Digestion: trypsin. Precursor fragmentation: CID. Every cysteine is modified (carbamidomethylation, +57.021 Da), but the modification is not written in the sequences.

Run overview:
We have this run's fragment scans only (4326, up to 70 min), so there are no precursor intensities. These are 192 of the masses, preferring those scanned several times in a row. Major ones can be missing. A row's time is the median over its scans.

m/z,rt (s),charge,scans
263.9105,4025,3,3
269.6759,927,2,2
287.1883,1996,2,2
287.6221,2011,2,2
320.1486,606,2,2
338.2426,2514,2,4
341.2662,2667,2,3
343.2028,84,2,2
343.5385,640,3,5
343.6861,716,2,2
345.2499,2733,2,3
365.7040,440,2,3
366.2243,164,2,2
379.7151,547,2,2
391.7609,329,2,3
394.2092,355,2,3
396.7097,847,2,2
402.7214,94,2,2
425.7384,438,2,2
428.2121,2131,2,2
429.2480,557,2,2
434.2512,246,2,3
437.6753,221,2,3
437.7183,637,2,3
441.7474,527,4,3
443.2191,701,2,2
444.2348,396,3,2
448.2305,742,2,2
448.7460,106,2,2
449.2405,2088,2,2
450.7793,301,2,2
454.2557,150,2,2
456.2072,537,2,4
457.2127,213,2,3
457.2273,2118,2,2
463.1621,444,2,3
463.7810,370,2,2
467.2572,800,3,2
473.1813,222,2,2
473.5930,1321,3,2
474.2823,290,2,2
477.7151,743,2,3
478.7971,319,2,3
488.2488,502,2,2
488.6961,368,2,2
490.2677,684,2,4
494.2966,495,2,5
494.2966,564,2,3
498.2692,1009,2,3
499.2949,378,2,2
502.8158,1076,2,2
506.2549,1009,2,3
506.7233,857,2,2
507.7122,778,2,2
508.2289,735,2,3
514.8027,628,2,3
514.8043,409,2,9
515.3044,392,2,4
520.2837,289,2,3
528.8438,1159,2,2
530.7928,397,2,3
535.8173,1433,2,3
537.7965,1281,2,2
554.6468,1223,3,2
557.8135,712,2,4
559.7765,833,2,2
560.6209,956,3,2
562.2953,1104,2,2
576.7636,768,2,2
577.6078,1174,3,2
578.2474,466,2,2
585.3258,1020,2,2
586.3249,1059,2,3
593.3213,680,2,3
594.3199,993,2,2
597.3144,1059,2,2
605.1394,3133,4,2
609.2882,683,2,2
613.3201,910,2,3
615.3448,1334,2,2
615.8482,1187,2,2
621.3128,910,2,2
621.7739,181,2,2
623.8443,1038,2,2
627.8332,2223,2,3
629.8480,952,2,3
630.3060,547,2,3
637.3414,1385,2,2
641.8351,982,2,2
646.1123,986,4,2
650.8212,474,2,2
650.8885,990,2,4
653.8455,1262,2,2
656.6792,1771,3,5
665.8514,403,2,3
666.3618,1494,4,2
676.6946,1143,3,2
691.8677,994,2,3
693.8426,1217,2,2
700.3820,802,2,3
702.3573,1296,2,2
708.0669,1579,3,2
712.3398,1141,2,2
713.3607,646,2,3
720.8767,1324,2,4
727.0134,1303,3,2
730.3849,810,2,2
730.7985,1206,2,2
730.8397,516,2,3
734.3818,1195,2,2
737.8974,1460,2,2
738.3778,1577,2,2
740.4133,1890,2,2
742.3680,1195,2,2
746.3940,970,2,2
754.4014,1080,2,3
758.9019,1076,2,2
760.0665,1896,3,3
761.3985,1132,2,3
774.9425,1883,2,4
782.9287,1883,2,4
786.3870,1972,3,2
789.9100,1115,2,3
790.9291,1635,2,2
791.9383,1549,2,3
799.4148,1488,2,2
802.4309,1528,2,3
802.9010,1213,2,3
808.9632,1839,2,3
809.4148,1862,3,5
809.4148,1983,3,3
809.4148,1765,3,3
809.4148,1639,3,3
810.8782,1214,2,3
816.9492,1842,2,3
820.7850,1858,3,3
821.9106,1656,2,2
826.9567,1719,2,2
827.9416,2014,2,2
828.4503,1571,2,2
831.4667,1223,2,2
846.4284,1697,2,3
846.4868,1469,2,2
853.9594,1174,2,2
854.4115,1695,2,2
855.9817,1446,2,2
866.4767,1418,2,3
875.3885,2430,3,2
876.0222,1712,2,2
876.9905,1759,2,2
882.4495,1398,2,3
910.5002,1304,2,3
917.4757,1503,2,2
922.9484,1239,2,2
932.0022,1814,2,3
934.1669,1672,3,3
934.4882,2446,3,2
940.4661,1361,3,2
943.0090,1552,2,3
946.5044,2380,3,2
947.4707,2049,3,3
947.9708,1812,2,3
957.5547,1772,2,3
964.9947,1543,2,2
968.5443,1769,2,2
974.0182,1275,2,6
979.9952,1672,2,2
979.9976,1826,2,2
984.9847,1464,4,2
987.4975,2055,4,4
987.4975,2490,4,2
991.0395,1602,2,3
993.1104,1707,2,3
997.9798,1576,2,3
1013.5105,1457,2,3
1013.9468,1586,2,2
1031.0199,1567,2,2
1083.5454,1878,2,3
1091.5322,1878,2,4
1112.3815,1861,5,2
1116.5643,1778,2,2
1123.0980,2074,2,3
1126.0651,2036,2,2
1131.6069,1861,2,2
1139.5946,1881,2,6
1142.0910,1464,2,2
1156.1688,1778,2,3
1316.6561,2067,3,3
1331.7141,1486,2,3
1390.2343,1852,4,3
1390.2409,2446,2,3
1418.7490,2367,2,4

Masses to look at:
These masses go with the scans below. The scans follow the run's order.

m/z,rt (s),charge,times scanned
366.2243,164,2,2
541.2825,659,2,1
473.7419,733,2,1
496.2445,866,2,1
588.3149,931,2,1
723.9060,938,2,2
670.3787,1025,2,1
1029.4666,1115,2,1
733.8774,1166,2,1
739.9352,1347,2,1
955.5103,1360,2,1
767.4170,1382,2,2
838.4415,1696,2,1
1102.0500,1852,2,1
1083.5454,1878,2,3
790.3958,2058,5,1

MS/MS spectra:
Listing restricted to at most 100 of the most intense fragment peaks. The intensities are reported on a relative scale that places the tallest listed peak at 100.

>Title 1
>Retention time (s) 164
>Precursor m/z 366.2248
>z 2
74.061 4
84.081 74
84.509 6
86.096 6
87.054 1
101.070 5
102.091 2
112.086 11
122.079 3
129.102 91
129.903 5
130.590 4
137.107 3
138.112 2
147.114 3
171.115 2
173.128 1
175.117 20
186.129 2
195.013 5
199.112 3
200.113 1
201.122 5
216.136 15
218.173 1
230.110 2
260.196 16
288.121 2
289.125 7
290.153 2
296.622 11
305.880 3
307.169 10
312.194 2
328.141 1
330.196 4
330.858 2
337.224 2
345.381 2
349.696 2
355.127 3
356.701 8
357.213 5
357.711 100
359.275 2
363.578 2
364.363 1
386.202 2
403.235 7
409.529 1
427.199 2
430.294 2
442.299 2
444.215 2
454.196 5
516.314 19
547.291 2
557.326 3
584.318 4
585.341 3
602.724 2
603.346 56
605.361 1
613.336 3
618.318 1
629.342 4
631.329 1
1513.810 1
Ranked matches: {"KSAANLK": "85%"}
Explained peaks: 84.08 = imm. K-NH3; 86.10 = imm. L/I; 87.05 = imm. N; 129.10 = y1-H2O; 147.11 = y1; 216.14 = b2; 260.20 = y2; 357.21 = precursor-H2O++; 357.71 = precursor-NH3++; 516.31 = y5; 585.34 = b6; 603.35 = y6

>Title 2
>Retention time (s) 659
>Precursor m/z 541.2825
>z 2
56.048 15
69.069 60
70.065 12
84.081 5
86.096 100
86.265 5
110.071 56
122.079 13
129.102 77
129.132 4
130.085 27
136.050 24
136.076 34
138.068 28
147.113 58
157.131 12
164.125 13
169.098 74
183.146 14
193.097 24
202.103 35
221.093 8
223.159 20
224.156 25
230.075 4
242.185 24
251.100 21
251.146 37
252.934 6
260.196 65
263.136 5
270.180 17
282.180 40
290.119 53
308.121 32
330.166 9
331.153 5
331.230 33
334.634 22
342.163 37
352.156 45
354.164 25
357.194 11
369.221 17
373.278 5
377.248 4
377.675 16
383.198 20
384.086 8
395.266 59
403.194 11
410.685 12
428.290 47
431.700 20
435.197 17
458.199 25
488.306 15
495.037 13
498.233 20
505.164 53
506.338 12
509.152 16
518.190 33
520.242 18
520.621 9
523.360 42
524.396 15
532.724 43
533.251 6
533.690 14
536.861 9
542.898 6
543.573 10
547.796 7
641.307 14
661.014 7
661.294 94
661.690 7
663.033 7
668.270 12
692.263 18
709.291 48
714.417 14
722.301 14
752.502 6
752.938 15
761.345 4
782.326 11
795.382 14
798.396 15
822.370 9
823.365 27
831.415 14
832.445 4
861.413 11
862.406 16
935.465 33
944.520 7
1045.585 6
Ranked matches: {"HLNNDDILK": "99%"}
Explained peaks: 84.08 = imm. K-NH3; 86.10 = imm. L/I; 110.07 = imm. H; 129.10 = y1-H2O; 130.09 = y1-NH3; 147.11 = y1; 223.16 = a2; 242.19 = y2-H2O; 251.15 = b2; 260.20 = y2; 373.28 = y3; 488.31 = y4; 692.26 = b6-NH3; 709.29 = b6; 822.37 = b7; 831.42 = y7; 935.47 = b8; 944.52 = y8

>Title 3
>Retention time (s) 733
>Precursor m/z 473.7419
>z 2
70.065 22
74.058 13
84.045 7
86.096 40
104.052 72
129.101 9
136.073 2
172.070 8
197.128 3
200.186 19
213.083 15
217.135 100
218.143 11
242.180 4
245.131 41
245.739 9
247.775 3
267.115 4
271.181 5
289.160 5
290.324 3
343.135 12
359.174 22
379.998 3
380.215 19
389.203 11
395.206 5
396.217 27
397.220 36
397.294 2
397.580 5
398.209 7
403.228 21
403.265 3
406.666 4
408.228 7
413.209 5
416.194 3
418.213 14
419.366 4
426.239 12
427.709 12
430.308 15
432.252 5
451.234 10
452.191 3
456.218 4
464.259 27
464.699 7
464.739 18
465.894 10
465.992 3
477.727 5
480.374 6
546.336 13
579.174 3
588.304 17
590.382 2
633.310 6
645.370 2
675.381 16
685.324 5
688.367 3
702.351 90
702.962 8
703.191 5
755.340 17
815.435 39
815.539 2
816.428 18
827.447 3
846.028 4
Ranked matches: {"MLNGLQDR": "95%"}
Explained peaks: 84.05 = imm. Q-NH3; 86.10 = imm. L/I; 104.05 = imm. M; 172.07 = internal NG; 217.14 = a2; 245.13 = b2; 359.17 = b3; 408.23 = y7++; 416.19 = b4; 464.74 = precursor-H2O++; 588.30 = y5; 685.32 = y6-NH3; 702.35 = y6; 755.34 = b7-NH3; 815.44 = y7

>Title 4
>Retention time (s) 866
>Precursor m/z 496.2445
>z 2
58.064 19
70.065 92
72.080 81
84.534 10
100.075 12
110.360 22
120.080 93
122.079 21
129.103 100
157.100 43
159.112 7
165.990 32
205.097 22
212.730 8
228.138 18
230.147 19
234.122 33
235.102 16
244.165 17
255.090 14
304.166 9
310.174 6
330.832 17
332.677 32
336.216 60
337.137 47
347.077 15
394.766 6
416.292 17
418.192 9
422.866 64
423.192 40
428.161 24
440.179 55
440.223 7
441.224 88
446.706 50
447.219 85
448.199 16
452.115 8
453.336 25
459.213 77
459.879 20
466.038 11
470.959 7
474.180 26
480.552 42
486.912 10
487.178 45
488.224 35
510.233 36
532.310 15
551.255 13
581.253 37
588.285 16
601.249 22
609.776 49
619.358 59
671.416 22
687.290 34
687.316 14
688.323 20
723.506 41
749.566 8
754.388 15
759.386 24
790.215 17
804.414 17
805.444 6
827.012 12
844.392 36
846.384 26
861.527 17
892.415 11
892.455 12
Ranked matches: {"VGFHCFPK": "98%"}
Explained peaks: 70.07 = imm. P; 72.08 = imm. V; 120.08 = imm. F; 129.10 = a2; 157.10 = b2; 244.17 = y2; 304.17 = b3; 423.19 = b7++; 441.22 = b4; 446.71 = y7++; 601.25 = b5; 688.32 = y5; 892.42 = y7

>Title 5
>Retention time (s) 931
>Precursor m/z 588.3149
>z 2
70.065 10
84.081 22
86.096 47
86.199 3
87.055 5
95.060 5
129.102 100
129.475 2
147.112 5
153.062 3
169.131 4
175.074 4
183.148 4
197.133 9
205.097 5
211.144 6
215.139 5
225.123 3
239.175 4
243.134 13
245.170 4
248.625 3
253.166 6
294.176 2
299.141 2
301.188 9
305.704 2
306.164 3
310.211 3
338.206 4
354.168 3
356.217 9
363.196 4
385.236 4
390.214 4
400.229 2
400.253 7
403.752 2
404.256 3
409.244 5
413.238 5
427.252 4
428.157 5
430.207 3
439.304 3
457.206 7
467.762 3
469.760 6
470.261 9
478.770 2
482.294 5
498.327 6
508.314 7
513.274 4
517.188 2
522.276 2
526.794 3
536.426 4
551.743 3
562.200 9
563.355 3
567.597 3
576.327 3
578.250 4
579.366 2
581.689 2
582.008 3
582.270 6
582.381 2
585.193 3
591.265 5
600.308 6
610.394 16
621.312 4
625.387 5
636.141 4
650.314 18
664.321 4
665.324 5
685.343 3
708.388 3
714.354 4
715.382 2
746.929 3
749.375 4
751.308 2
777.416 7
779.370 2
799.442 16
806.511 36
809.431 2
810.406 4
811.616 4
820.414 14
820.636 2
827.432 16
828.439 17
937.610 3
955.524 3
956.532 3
Ranked matches: {"EILAVEASTSR": "98%"}
Explained peaks: 86.10 = imm. L/I; 215.14 = a2; 225.12 = b2-H2O; 243.13 = b2; 338.21 = b3-H2O; 356.22 = b3; 363.20 = y3; 409.24 = b4-H2O; 413.24 = internal LAVE; 427.25 = b4; 508.31 = b5-H2O; 650.31 = y6; 708.39 = b7-H2O; 749.38 = y7; 820.41 = y8
Apparently also in the isolation window: LRNESNLKPVPIVGPK (3+), giving 147.11 = y1; 301.19 = y3; 400.25 = y4; 513.27 = b4; 600.31 = b5; 610.39 = y6; 714.35 = b6; 806.51 = y8; 827.43 = b7; 955.52 = b8

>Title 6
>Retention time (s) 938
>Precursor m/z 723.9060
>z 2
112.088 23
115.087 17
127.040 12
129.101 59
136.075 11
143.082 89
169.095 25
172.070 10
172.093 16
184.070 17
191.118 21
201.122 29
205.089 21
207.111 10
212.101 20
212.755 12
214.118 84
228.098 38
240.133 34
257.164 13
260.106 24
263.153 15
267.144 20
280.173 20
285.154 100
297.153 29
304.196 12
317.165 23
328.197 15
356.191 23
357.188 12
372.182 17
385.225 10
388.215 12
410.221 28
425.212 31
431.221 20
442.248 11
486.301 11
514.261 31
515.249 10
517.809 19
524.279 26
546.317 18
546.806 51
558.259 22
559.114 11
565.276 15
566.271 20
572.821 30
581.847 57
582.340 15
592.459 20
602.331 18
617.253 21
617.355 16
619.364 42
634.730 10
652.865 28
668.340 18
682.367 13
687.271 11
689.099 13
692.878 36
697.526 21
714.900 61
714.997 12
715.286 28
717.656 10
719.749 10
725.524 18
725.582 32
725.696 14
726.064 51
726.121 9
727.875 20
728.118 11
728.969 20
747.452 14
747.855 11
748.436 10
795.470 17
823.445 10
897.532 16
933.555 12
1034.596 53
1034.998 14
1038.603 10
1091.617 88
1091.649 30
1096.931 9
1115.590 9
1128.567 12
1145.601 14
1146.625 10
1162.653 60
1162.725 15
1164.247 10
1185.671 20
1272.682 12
Ranked matches: {"AAAAAGTSVKPIFSR": "99%"}
Explained peaks: 112.09 = imm. R-NH3; 115.09 = a2; 143.08 = b2; 214.12 = b3; 267.14 = b4-H2O; 285.15 = b4; 328.20 = a5; 356.19 = b5; 514.26 = b7; 517.81 = y9++; 546.32 = y10++; 572.82 = y11-H2O++; 602.33 = y5-NH3; 617.36 = y12++; 619.36 = y5; 652.87 = y13++; 714.90 = precursor-H2O++; 747.45 = y6; 933.56 = y8; 1034.60 = y9; 1038.60 = b12; 1091.62 = y10; 1162.65 = y11; 1185.67 = b13; 1272.68 = b14

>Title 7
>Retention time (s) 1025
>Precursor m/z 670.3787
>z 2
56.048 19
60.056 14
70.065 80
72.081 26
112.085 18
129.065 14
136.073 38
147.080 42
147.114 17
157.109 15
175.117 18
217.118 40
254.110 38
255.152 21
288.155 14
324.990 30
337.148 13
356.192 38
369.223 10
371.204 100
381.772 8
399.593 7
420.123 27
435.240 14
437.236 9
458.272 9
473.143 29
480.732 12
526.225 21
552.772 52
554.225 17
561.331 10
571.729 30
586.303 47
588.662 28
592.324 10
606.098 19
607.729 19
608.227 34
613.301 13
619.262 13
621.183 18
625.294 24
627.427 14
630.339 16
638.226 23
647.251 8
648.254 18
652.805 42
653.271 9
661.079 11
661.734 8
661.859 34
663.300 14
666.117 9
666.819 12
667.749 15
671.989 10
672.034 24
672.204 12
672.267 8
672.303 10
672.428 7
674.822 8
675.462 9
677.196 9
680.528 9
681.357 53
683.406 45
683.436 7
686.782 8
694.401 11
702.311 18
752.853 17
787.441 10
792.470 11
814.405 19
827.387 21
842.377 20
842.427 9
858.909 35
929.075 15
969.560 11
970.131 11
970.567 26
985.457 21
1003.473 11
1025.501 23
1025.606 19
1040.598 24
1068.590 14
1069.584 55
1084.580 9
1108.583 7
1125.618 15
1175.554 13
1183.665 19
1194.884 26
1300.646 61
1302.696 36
Ranked matches: {"RVDLVQPPYPR": "98%"}
Explained peaks: 70.07 = imm. P; 72.08 = imm. V; 136.07 = imm. Y; 157.11 = y1-H2O; 175.12 = y1; 371.20 = b3; 435.24 = y3; 592.32 = y10++; 661.86 = precursor-NH3++; 694.40 = b6-NH3; 969.56 = y8; 1040.60 = a9; 1068.59 = b9; 1084.58 = y9; 1183.67 = y10

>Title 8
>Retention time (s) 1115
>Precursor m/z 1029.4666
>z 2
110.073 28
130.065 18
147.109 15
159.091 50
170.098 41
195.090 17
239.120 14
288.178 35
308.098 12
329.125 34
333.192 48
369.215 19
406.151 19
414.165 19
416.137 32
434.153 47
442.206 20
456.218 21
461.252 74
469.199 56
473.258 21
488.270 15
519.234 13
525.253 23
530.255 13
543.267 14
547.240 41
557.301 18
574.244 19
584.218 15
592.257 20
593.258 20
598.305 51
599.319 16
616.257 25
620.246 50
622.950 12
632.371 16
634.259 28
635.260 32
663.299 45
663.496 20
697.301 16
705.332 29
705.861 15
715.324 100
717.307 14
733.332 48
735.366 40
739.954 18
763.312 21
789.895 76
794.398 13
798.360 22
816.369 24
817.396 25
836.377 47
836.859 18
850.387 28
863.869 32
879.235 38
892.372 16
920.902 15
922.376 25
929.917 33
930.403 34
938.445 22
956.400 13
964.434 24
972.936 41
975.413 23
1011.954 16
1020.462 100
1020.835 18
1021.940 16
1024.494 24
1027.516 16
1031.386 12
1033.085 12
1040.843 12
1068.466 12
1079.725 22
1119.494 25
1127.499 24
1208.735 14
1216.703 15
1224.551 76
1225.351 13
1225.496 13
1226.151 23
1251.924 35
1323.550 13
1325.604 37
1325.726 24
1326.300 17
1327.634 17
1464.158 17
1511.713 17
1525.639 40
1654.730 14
Ranked matches: {"ISWCSVTPNYDHHGAWK": "99%"}
Explained peaks: 110.07 = imm. H; 159.09 = imm. W; 333.19 = y2; 461.25 = y4; 519.23 = a4; 547.24 = b4; 598.31 = y5; 616.26 = b5-H2O; 634.26 = b5; 663.30 = y11++; 715.32 = b6-H2O; 733.33 = b6; 735.37 = y6; 816.37 = b7-H2O; 836.38 = y14++; 850.39 = y7; 920.90 = y15-NH3++; 956.40 = b16++; 972.94 = y16++; 1020.46 = precursor-H2O++; 1127.50 = y9; 1224.55 = y10; 1323.55 = b11; 1325.60 = y11; 1511.71 = y13; 1654.73 = b14

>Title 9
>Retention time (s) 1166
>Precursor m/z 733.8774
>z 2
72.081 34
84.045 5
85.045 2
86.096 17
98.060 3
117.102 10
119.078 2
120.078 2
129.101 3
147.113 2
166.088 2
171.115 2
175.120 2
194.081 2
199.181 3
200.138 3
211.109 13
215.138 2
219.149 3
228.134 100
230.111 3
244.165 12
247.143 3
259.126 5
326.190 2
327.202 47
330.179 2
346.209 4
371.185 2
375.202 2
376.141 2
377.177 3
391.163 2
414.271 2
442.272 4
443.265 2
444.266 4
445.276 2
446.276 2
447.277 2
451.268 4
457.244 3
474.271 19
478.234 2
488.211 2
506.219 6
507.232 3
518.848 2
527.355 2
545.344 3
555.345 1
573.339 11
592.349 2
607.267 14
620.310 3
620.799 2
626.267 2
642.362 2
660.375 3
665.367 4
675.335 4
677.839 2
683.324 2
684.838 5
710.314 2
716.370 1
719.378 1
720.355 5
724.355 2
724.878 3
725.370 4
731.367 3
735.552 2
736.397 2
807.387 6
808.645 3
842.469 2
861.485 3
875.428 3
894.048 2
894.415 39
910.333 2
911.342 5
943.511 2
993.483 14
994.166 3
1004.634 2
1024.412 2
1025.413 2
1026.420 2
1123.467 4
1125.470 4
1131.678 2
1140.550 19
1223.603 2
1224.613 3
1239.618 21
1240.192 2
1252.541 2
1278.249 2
Ranked matches: {"VQVFVSSITESDR": "99%"}
Explained peaks: 72.08 = imm. V; 84.05 = imm. E-H2O; 86.10 = imm. L/I; 120.08 = imm. F; 175.12 = y1; 200.14 = a2; 211.11 = b2-NH3; 215.14 = internal IT; 219.15 = internal VF-CO; 228.13 = b2; 247.14 = internal VF; 327.20 = b3; 375.20 = internal QVF; 377.18 = y3; 446.28 = a4; 457.24 = b4-NH3; 474.27 = b4; 488.21 = y4-H2O; 506.22 = y4; 545.34 = a5; 573.34 = b5; 607.27 = y5; 620.31 = y11++; 642.36 = b6-H2O; 660.38 = b6; 675.34 = y12-H2O++; 720.36 = y6; 724.88 = precursor-H2O++; 725.37 = precursor-NH3++; 807.39 = y7; 842.47 = b8-H2O; 894.42 = y8; 993.48 = y9; 1140.55 = y10; 1239.62 = y11

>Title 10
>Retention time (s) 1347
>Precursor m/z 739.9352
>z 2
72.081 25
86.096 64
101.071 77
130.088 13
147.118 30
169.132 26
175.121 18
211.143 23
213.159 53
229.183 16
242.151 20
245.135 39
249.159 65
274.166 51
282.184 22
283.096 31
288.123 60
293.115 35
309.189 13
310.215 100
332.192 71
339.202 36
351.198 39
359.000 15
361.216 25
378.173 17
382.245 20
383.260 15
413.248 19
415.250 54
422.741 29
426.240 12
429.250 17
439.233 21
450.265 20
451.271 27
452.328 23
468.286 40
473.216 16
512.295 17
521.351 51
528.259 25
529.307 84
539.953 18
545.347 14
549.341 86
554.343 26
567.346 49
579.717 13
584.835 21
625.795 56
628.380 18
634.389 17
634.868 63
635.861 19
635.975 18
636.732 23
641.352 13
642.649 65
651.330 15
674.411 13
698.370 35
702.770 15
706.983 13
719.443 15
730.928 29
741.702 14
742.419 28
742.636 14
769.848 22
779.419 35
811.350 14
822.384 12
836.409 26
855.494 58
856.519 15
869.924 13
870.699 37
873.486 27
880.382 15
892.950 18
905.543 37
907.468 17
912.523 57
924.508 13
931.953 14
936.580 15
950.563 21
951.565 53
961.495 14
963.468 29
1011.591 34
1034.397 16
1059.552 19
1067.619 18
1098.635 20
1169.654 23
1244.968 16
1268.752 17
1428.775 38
Ranked matches: {"PLVASVGLNVPASVR": "99%"}
Explained peaks: 72.08 = imm. V; 86.10 = imm. L/I; 175.12 = y1; 211.14 = b2; 310.22 = b3; 361.22 = y3; 450.27 = b5-H2O; 468.29 = b5; 529.31 = y5; 549.34 = b6-H2O; 567.35 = b6; 628.38 = y6; 634.87 = y13++; 719.44 = b8-H2O; 730.93 = precursor-H2O++; 742.42 = y7; 855.49 = y8; 912.52 = y9; 950.56 = b10; 1011.59 = y10; 1098.64 = y11; 1169.65 = y12; 1268.75 = y13

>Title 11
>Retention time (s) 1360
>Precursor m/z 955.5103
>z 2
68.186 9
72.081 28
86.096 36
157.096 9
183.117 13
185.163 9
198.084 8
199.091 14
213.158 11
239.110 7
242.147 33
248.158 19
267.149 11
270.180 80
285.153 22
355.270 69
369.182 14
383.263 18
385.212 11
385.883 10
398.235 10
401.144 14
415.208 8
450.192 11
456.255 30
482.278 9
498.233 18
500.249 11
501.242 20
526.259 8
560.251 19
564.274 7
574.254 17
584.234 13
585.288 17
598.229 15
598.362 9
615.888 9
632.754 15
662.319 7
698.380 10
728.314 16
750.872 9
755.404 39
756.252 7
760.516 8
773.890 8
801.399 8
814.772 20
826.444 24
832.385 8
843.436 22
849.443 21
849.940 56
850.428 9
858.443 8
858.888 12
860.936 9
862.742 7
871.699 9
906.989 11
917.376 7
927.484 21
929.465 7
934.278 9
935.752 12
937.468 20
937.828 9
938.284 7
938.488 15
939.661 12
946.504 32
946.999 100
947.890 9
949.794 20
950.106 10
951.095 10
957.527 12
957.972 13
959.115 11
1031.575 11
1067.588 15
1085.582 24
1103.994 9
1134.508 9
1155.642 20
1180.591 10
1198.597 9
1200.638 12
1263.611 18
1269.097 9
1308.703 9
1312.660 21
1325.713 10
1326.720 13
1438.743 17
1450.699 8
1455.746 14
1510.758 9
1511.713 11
Ranked matches: {"VIGINTNMIQAGLEAHTK": "99%"}
Explained peaks: 72.08 = imm. V; 86.10 = imm. L/I; 185.16 = a2; 213.16 = b2; 242.15 = internal AGL; 248.16 = y2; 270.18 = b3; 285.15 = internal GIN; 355.27 = a4; 383.26 = b4; 385.21 = y3; 398.24 = internal IGIN; 456.26 = y4; 585.29 = y5; 598.36 = b6; 698.38 = y6; 755.40 = y7; 826.44 = y8; 843.44 = b8; 849.44 = y16++; 937.47 = y9-NH3; 946.50 = precursor-H2O++; 947.00 = precursor-NH3++; 1067.59 = y10; 1308.70 = b13-NH3; 1312.66 = y12; 1325.71 = b13; 1326.72 = b13 iso1; 1510.76 = y14-NH3

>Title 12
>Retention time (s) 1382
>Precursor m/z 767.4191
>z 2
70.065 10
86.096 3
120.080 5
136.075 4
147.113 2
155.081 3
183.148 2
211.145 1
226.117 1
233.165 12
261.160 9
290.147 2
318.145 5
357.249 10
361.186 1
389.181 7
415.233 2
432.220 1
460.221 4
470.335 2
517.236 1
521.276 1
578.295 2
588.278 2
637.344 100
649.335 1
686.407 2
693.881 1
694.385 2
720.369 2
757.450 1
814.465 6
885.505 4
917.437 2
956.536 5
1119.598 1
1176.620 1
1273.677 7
Ranked matches: {"FLPGYAAGASELPLK": "99%"}
Explained peaks: 70.07 = imm. P; 86.10 = imm. L/I; 120.08 = imm. F; 136.08 = imm. Y; 147.11 = y1; 155.08 = internal PG; 183.15 = internal LP-CO; 211.15 = internal LP; 233.17 = a2; 261.16 = b2; 318.15 = internal PGY; 357.25 = y3; 389.18 = internal PGYA; 415.23 = b4; 460.22 = internal PGYAA; 470.34 = y4; 517.24 = internal PGYAAG; 578.30 = b5; 637.34 = y13++; 649.34 = b6; 686.41 = y6; 693.88 = y14++; 694.39 = y14++ iso1; 720.37 = b7; 757.45 = y7; 814.47 = y8; 885.51 = y9; 917.44 = b10-H2O; 956.54 = y10; 1119.60 = y11; 1176.62 = y12; 1273.68 = y13

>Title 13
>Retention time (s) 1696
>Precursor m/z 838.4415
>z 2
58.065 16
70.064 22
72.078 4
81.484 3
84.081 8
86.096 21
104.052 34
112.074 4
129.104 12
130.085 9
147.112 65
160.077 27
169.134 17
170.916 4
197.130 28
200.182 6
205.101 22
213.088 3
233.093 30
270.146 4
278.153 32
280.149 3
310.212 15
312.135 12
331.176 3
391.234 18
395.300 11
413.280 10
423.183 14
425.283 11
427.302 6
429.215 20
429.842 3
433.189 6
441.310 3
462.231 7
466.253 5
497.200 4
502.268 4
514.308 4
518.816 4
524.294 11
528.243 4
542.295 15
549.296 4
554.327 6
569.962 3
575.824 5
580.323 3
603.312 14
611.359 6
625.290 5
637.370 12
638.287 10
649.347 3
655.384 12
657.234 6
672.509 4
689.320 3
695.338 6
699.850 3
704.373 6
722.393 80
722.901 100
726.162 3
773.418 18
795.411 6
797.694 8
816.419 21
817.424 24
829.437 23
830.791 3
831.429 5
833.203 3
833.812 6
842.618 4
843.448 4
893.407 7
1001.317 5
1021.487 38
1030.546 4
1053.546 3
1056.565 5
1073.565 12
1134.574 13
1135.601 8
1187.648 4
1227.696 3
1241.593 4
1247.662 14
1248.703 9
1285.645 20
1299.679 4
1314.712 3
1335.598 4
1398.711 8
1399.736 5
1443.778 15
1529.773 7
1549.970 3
Ranked matches: {"MTPVLLPEAVPDIMK, carrying a sodium ion in place of a proton (+21.982 Da) at an undetermined site": "90%"}
Explained peaks: 70.06 = imm. P; 72.08 = imm. V; 84.08 = imm. K-NH3; 86.10 = imm. L/I; 104.05 = imm. M; 130.09 = y1-NH3; 147.11 = y1; 205.10 = a2; 233.09 = b2; 278.15 = y2; 310.21 = internal PVL; 312.14 = b3-H2O; 391.23 = y3; 429.22 = b4; 524.29 = b5-H2O; 528.24 = y4; 542.30 = b5; 625.29 = y5; 637.37 = b6-H2O; 655.38 = b6; 722.39 = y13++; 722.90 = y13++ iso1; 795.41 = y7; 829.44 = precursor-H2O++; 1021.49 = y9; 1134.57 = y10; 1247.66 = y11; 1285.65 = b12; 1398.71 = b13; 1443.78 = y13; 1529.77 = b14

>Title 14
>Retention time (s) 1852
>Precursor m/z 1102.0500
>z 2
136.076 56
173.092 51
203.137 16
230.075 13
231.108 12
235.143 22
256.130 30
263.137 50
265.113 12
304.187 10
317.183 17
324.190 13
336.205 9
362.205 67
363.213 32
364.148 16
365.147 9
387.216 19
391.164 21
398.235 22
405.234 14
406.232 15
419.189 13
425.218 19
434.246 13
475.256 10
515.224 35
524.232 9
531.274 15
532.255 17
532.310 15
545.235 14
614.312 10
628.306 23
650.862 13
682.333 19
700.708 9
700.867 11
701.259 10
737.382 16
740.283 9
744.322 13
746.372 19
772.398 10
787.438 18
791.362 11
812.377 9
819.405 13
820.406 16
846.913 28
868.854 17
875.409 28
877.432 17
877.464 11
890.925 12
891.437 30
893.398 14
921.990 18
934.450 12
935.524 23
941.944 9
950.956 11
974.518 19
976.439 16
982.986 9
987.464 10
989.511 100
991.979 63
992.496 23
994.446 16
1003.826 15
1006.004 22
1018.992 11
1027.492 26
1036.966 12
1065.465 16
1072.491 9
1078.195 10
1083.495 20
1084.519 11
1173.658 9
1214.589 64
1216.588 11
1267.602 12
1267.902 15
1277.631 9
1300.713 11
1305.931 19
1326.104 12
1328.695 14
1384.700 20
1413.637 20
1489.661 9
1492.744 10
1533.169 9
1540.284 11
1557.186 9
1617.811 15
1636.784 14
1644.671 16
Ranked matches: {"YVVPSCLGLPLEYGSYTTAL": "90%"}
Explained peaks: 136.08 = imm. Y; 203.14 = y2; 235.14 = a2; 263.14 = b2; 304.19 = y3; 362.21 = b3; 405.23 = y4; 515.22 = internal PSCLG; 628.31 = internal PSCLGL; 819.41 = b7; 875.41 = y8; 989.51 = b9; 1214.59 = y11; 1328.70 = b12; 1384.70 = y13; 1617.81 = b15-H2O

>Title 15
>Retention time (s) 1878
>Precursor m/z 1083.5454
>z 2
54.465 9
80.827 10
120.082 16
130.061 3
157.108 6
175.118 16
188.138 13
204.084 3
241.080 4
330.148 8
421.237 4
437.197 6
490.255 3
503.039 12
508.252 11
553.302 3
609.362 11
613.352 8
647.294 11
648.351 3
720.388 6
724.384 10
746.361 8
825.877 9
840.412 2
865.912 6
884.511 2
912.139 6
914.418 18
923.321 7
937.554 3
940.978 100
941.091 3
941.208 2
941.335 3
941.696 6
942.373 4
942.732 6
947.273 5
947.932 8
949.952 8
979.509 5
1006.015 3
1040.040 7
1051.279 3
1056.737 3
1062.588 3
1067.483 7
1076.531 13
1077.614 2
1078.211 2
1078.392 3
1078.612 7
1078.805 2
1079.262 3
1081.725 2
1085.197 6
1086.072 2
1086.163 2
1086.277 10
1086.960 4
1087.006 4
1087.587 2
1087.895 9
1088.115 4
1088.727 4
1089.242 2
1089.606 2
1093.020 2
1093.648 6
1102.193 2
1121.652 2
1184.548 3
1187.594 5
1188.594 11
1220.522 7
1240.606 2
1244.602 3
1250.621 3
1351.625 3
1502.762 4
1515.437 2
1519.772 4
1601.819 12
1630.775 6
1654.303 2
Ranked matches: {"VADPIEVGIAAEGLQEMFVR with a sodium ion in place of a proton (+21.982 Da) (unlocalised)": "30%"}
Explained peaks: 120.08 = imm. F; 157.11 = y1-H2O; 175.12 = y1; 647.29 = b6; 746.36 = b7; 979.51 = y8; 1187.59 = b12; 1244.60 = b13; 1250.62 = y11; 1502.76 = y14-NH3; 1519.77 = y14

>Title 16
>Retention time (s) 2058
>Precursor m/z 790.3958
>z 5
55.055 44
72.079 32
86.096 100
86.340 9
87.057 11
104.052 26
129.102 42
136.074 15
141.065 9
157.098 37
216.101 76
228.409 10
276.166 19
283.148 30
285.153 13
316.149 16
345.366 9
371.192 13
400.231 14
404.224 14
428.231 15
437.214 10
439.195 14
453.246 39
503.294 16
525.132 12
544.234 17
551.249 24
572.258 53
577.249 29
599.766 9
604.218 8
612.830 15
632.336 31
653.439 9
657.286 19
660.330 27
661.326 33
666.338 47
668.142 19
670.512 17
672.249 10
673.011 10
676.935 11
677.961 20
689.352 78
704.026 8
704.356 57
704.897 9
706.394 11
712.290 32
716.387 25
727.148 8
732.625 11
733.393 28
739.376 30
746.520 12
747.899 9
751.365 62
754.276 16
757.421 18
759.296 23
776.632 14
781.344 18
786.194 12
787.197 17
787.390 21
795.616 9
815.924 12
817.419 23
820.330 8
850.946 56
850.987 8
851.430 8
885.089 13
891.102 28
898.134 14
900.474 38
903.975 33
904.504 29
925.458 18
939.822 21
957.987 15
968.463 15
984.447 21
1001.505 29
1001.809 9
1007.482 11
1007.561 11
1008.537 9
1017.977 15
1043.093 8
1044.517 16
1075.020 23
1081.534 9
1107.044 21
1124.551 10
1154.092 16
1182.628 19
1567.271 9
Ranked matches: {"SDLKPSLYVHTVATMGVNTEYFQHAVEIQGEVQTR": "90%"}
Explained peaks: 72.08 = imm. V; 86.10 = imm. L/I; 104.05 = imm. M; 136.07 = imm. Y; 276.17 = y2; 316.15 = b3; 371.19 = internal EIQ; 404.22 = y3; 437.21 = internal HAVE; 439.20 = internal YFQ; 503.29 = y4; 632.34 = y5; 689.35 = y6; 706.39 = b13++; 739.38 = y13-NH3++; 747.90 = y13++; 817.42 = y7; 850.95 = b16++; 900.47 = b17++; 1044.52 = b28+++; 1075.02 = y18++; 1124.55 = y19++; 1154.09 = b21++

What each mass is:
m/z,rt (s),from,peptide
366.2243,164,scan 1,KSAANLK
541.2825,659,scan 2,HLNNDDILK
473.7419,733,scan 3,MLNGLQDR
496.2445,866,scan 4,VGFHCFPK
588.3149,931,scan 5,EILAVEASTSR
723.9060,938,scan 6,AAAAAGTSVKPIFSR
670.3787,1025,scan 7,RVDLVQPPYPR
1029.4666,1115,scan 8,ISWCSVTPNYDHHGAWK
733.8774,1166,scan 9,VQVFVSSITESDR
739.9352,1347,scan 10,PLVASVGLNVPASVR
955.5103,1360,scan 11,VIGINTNMIQAGLEAHTK
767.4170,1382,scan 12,FLPGYAAGASELPLK
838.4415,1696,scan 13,"MTPVLLPEAVPDIMK, carrying a sodium ion in place of a proton (+21.982 Da) at an undetermined site"
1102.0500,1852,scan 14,YVVPSCLGLPLEYGSYTTAL
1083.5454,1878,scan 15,VADPIEVGIAAEGLQEMFVR with a sodium ion in place of a proton (+21.982 Da) (unlocalised) (only a guess)
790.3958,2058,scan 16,SDLKPSLYVHTVATMGVNTEYFQHAVEIQGEVQTR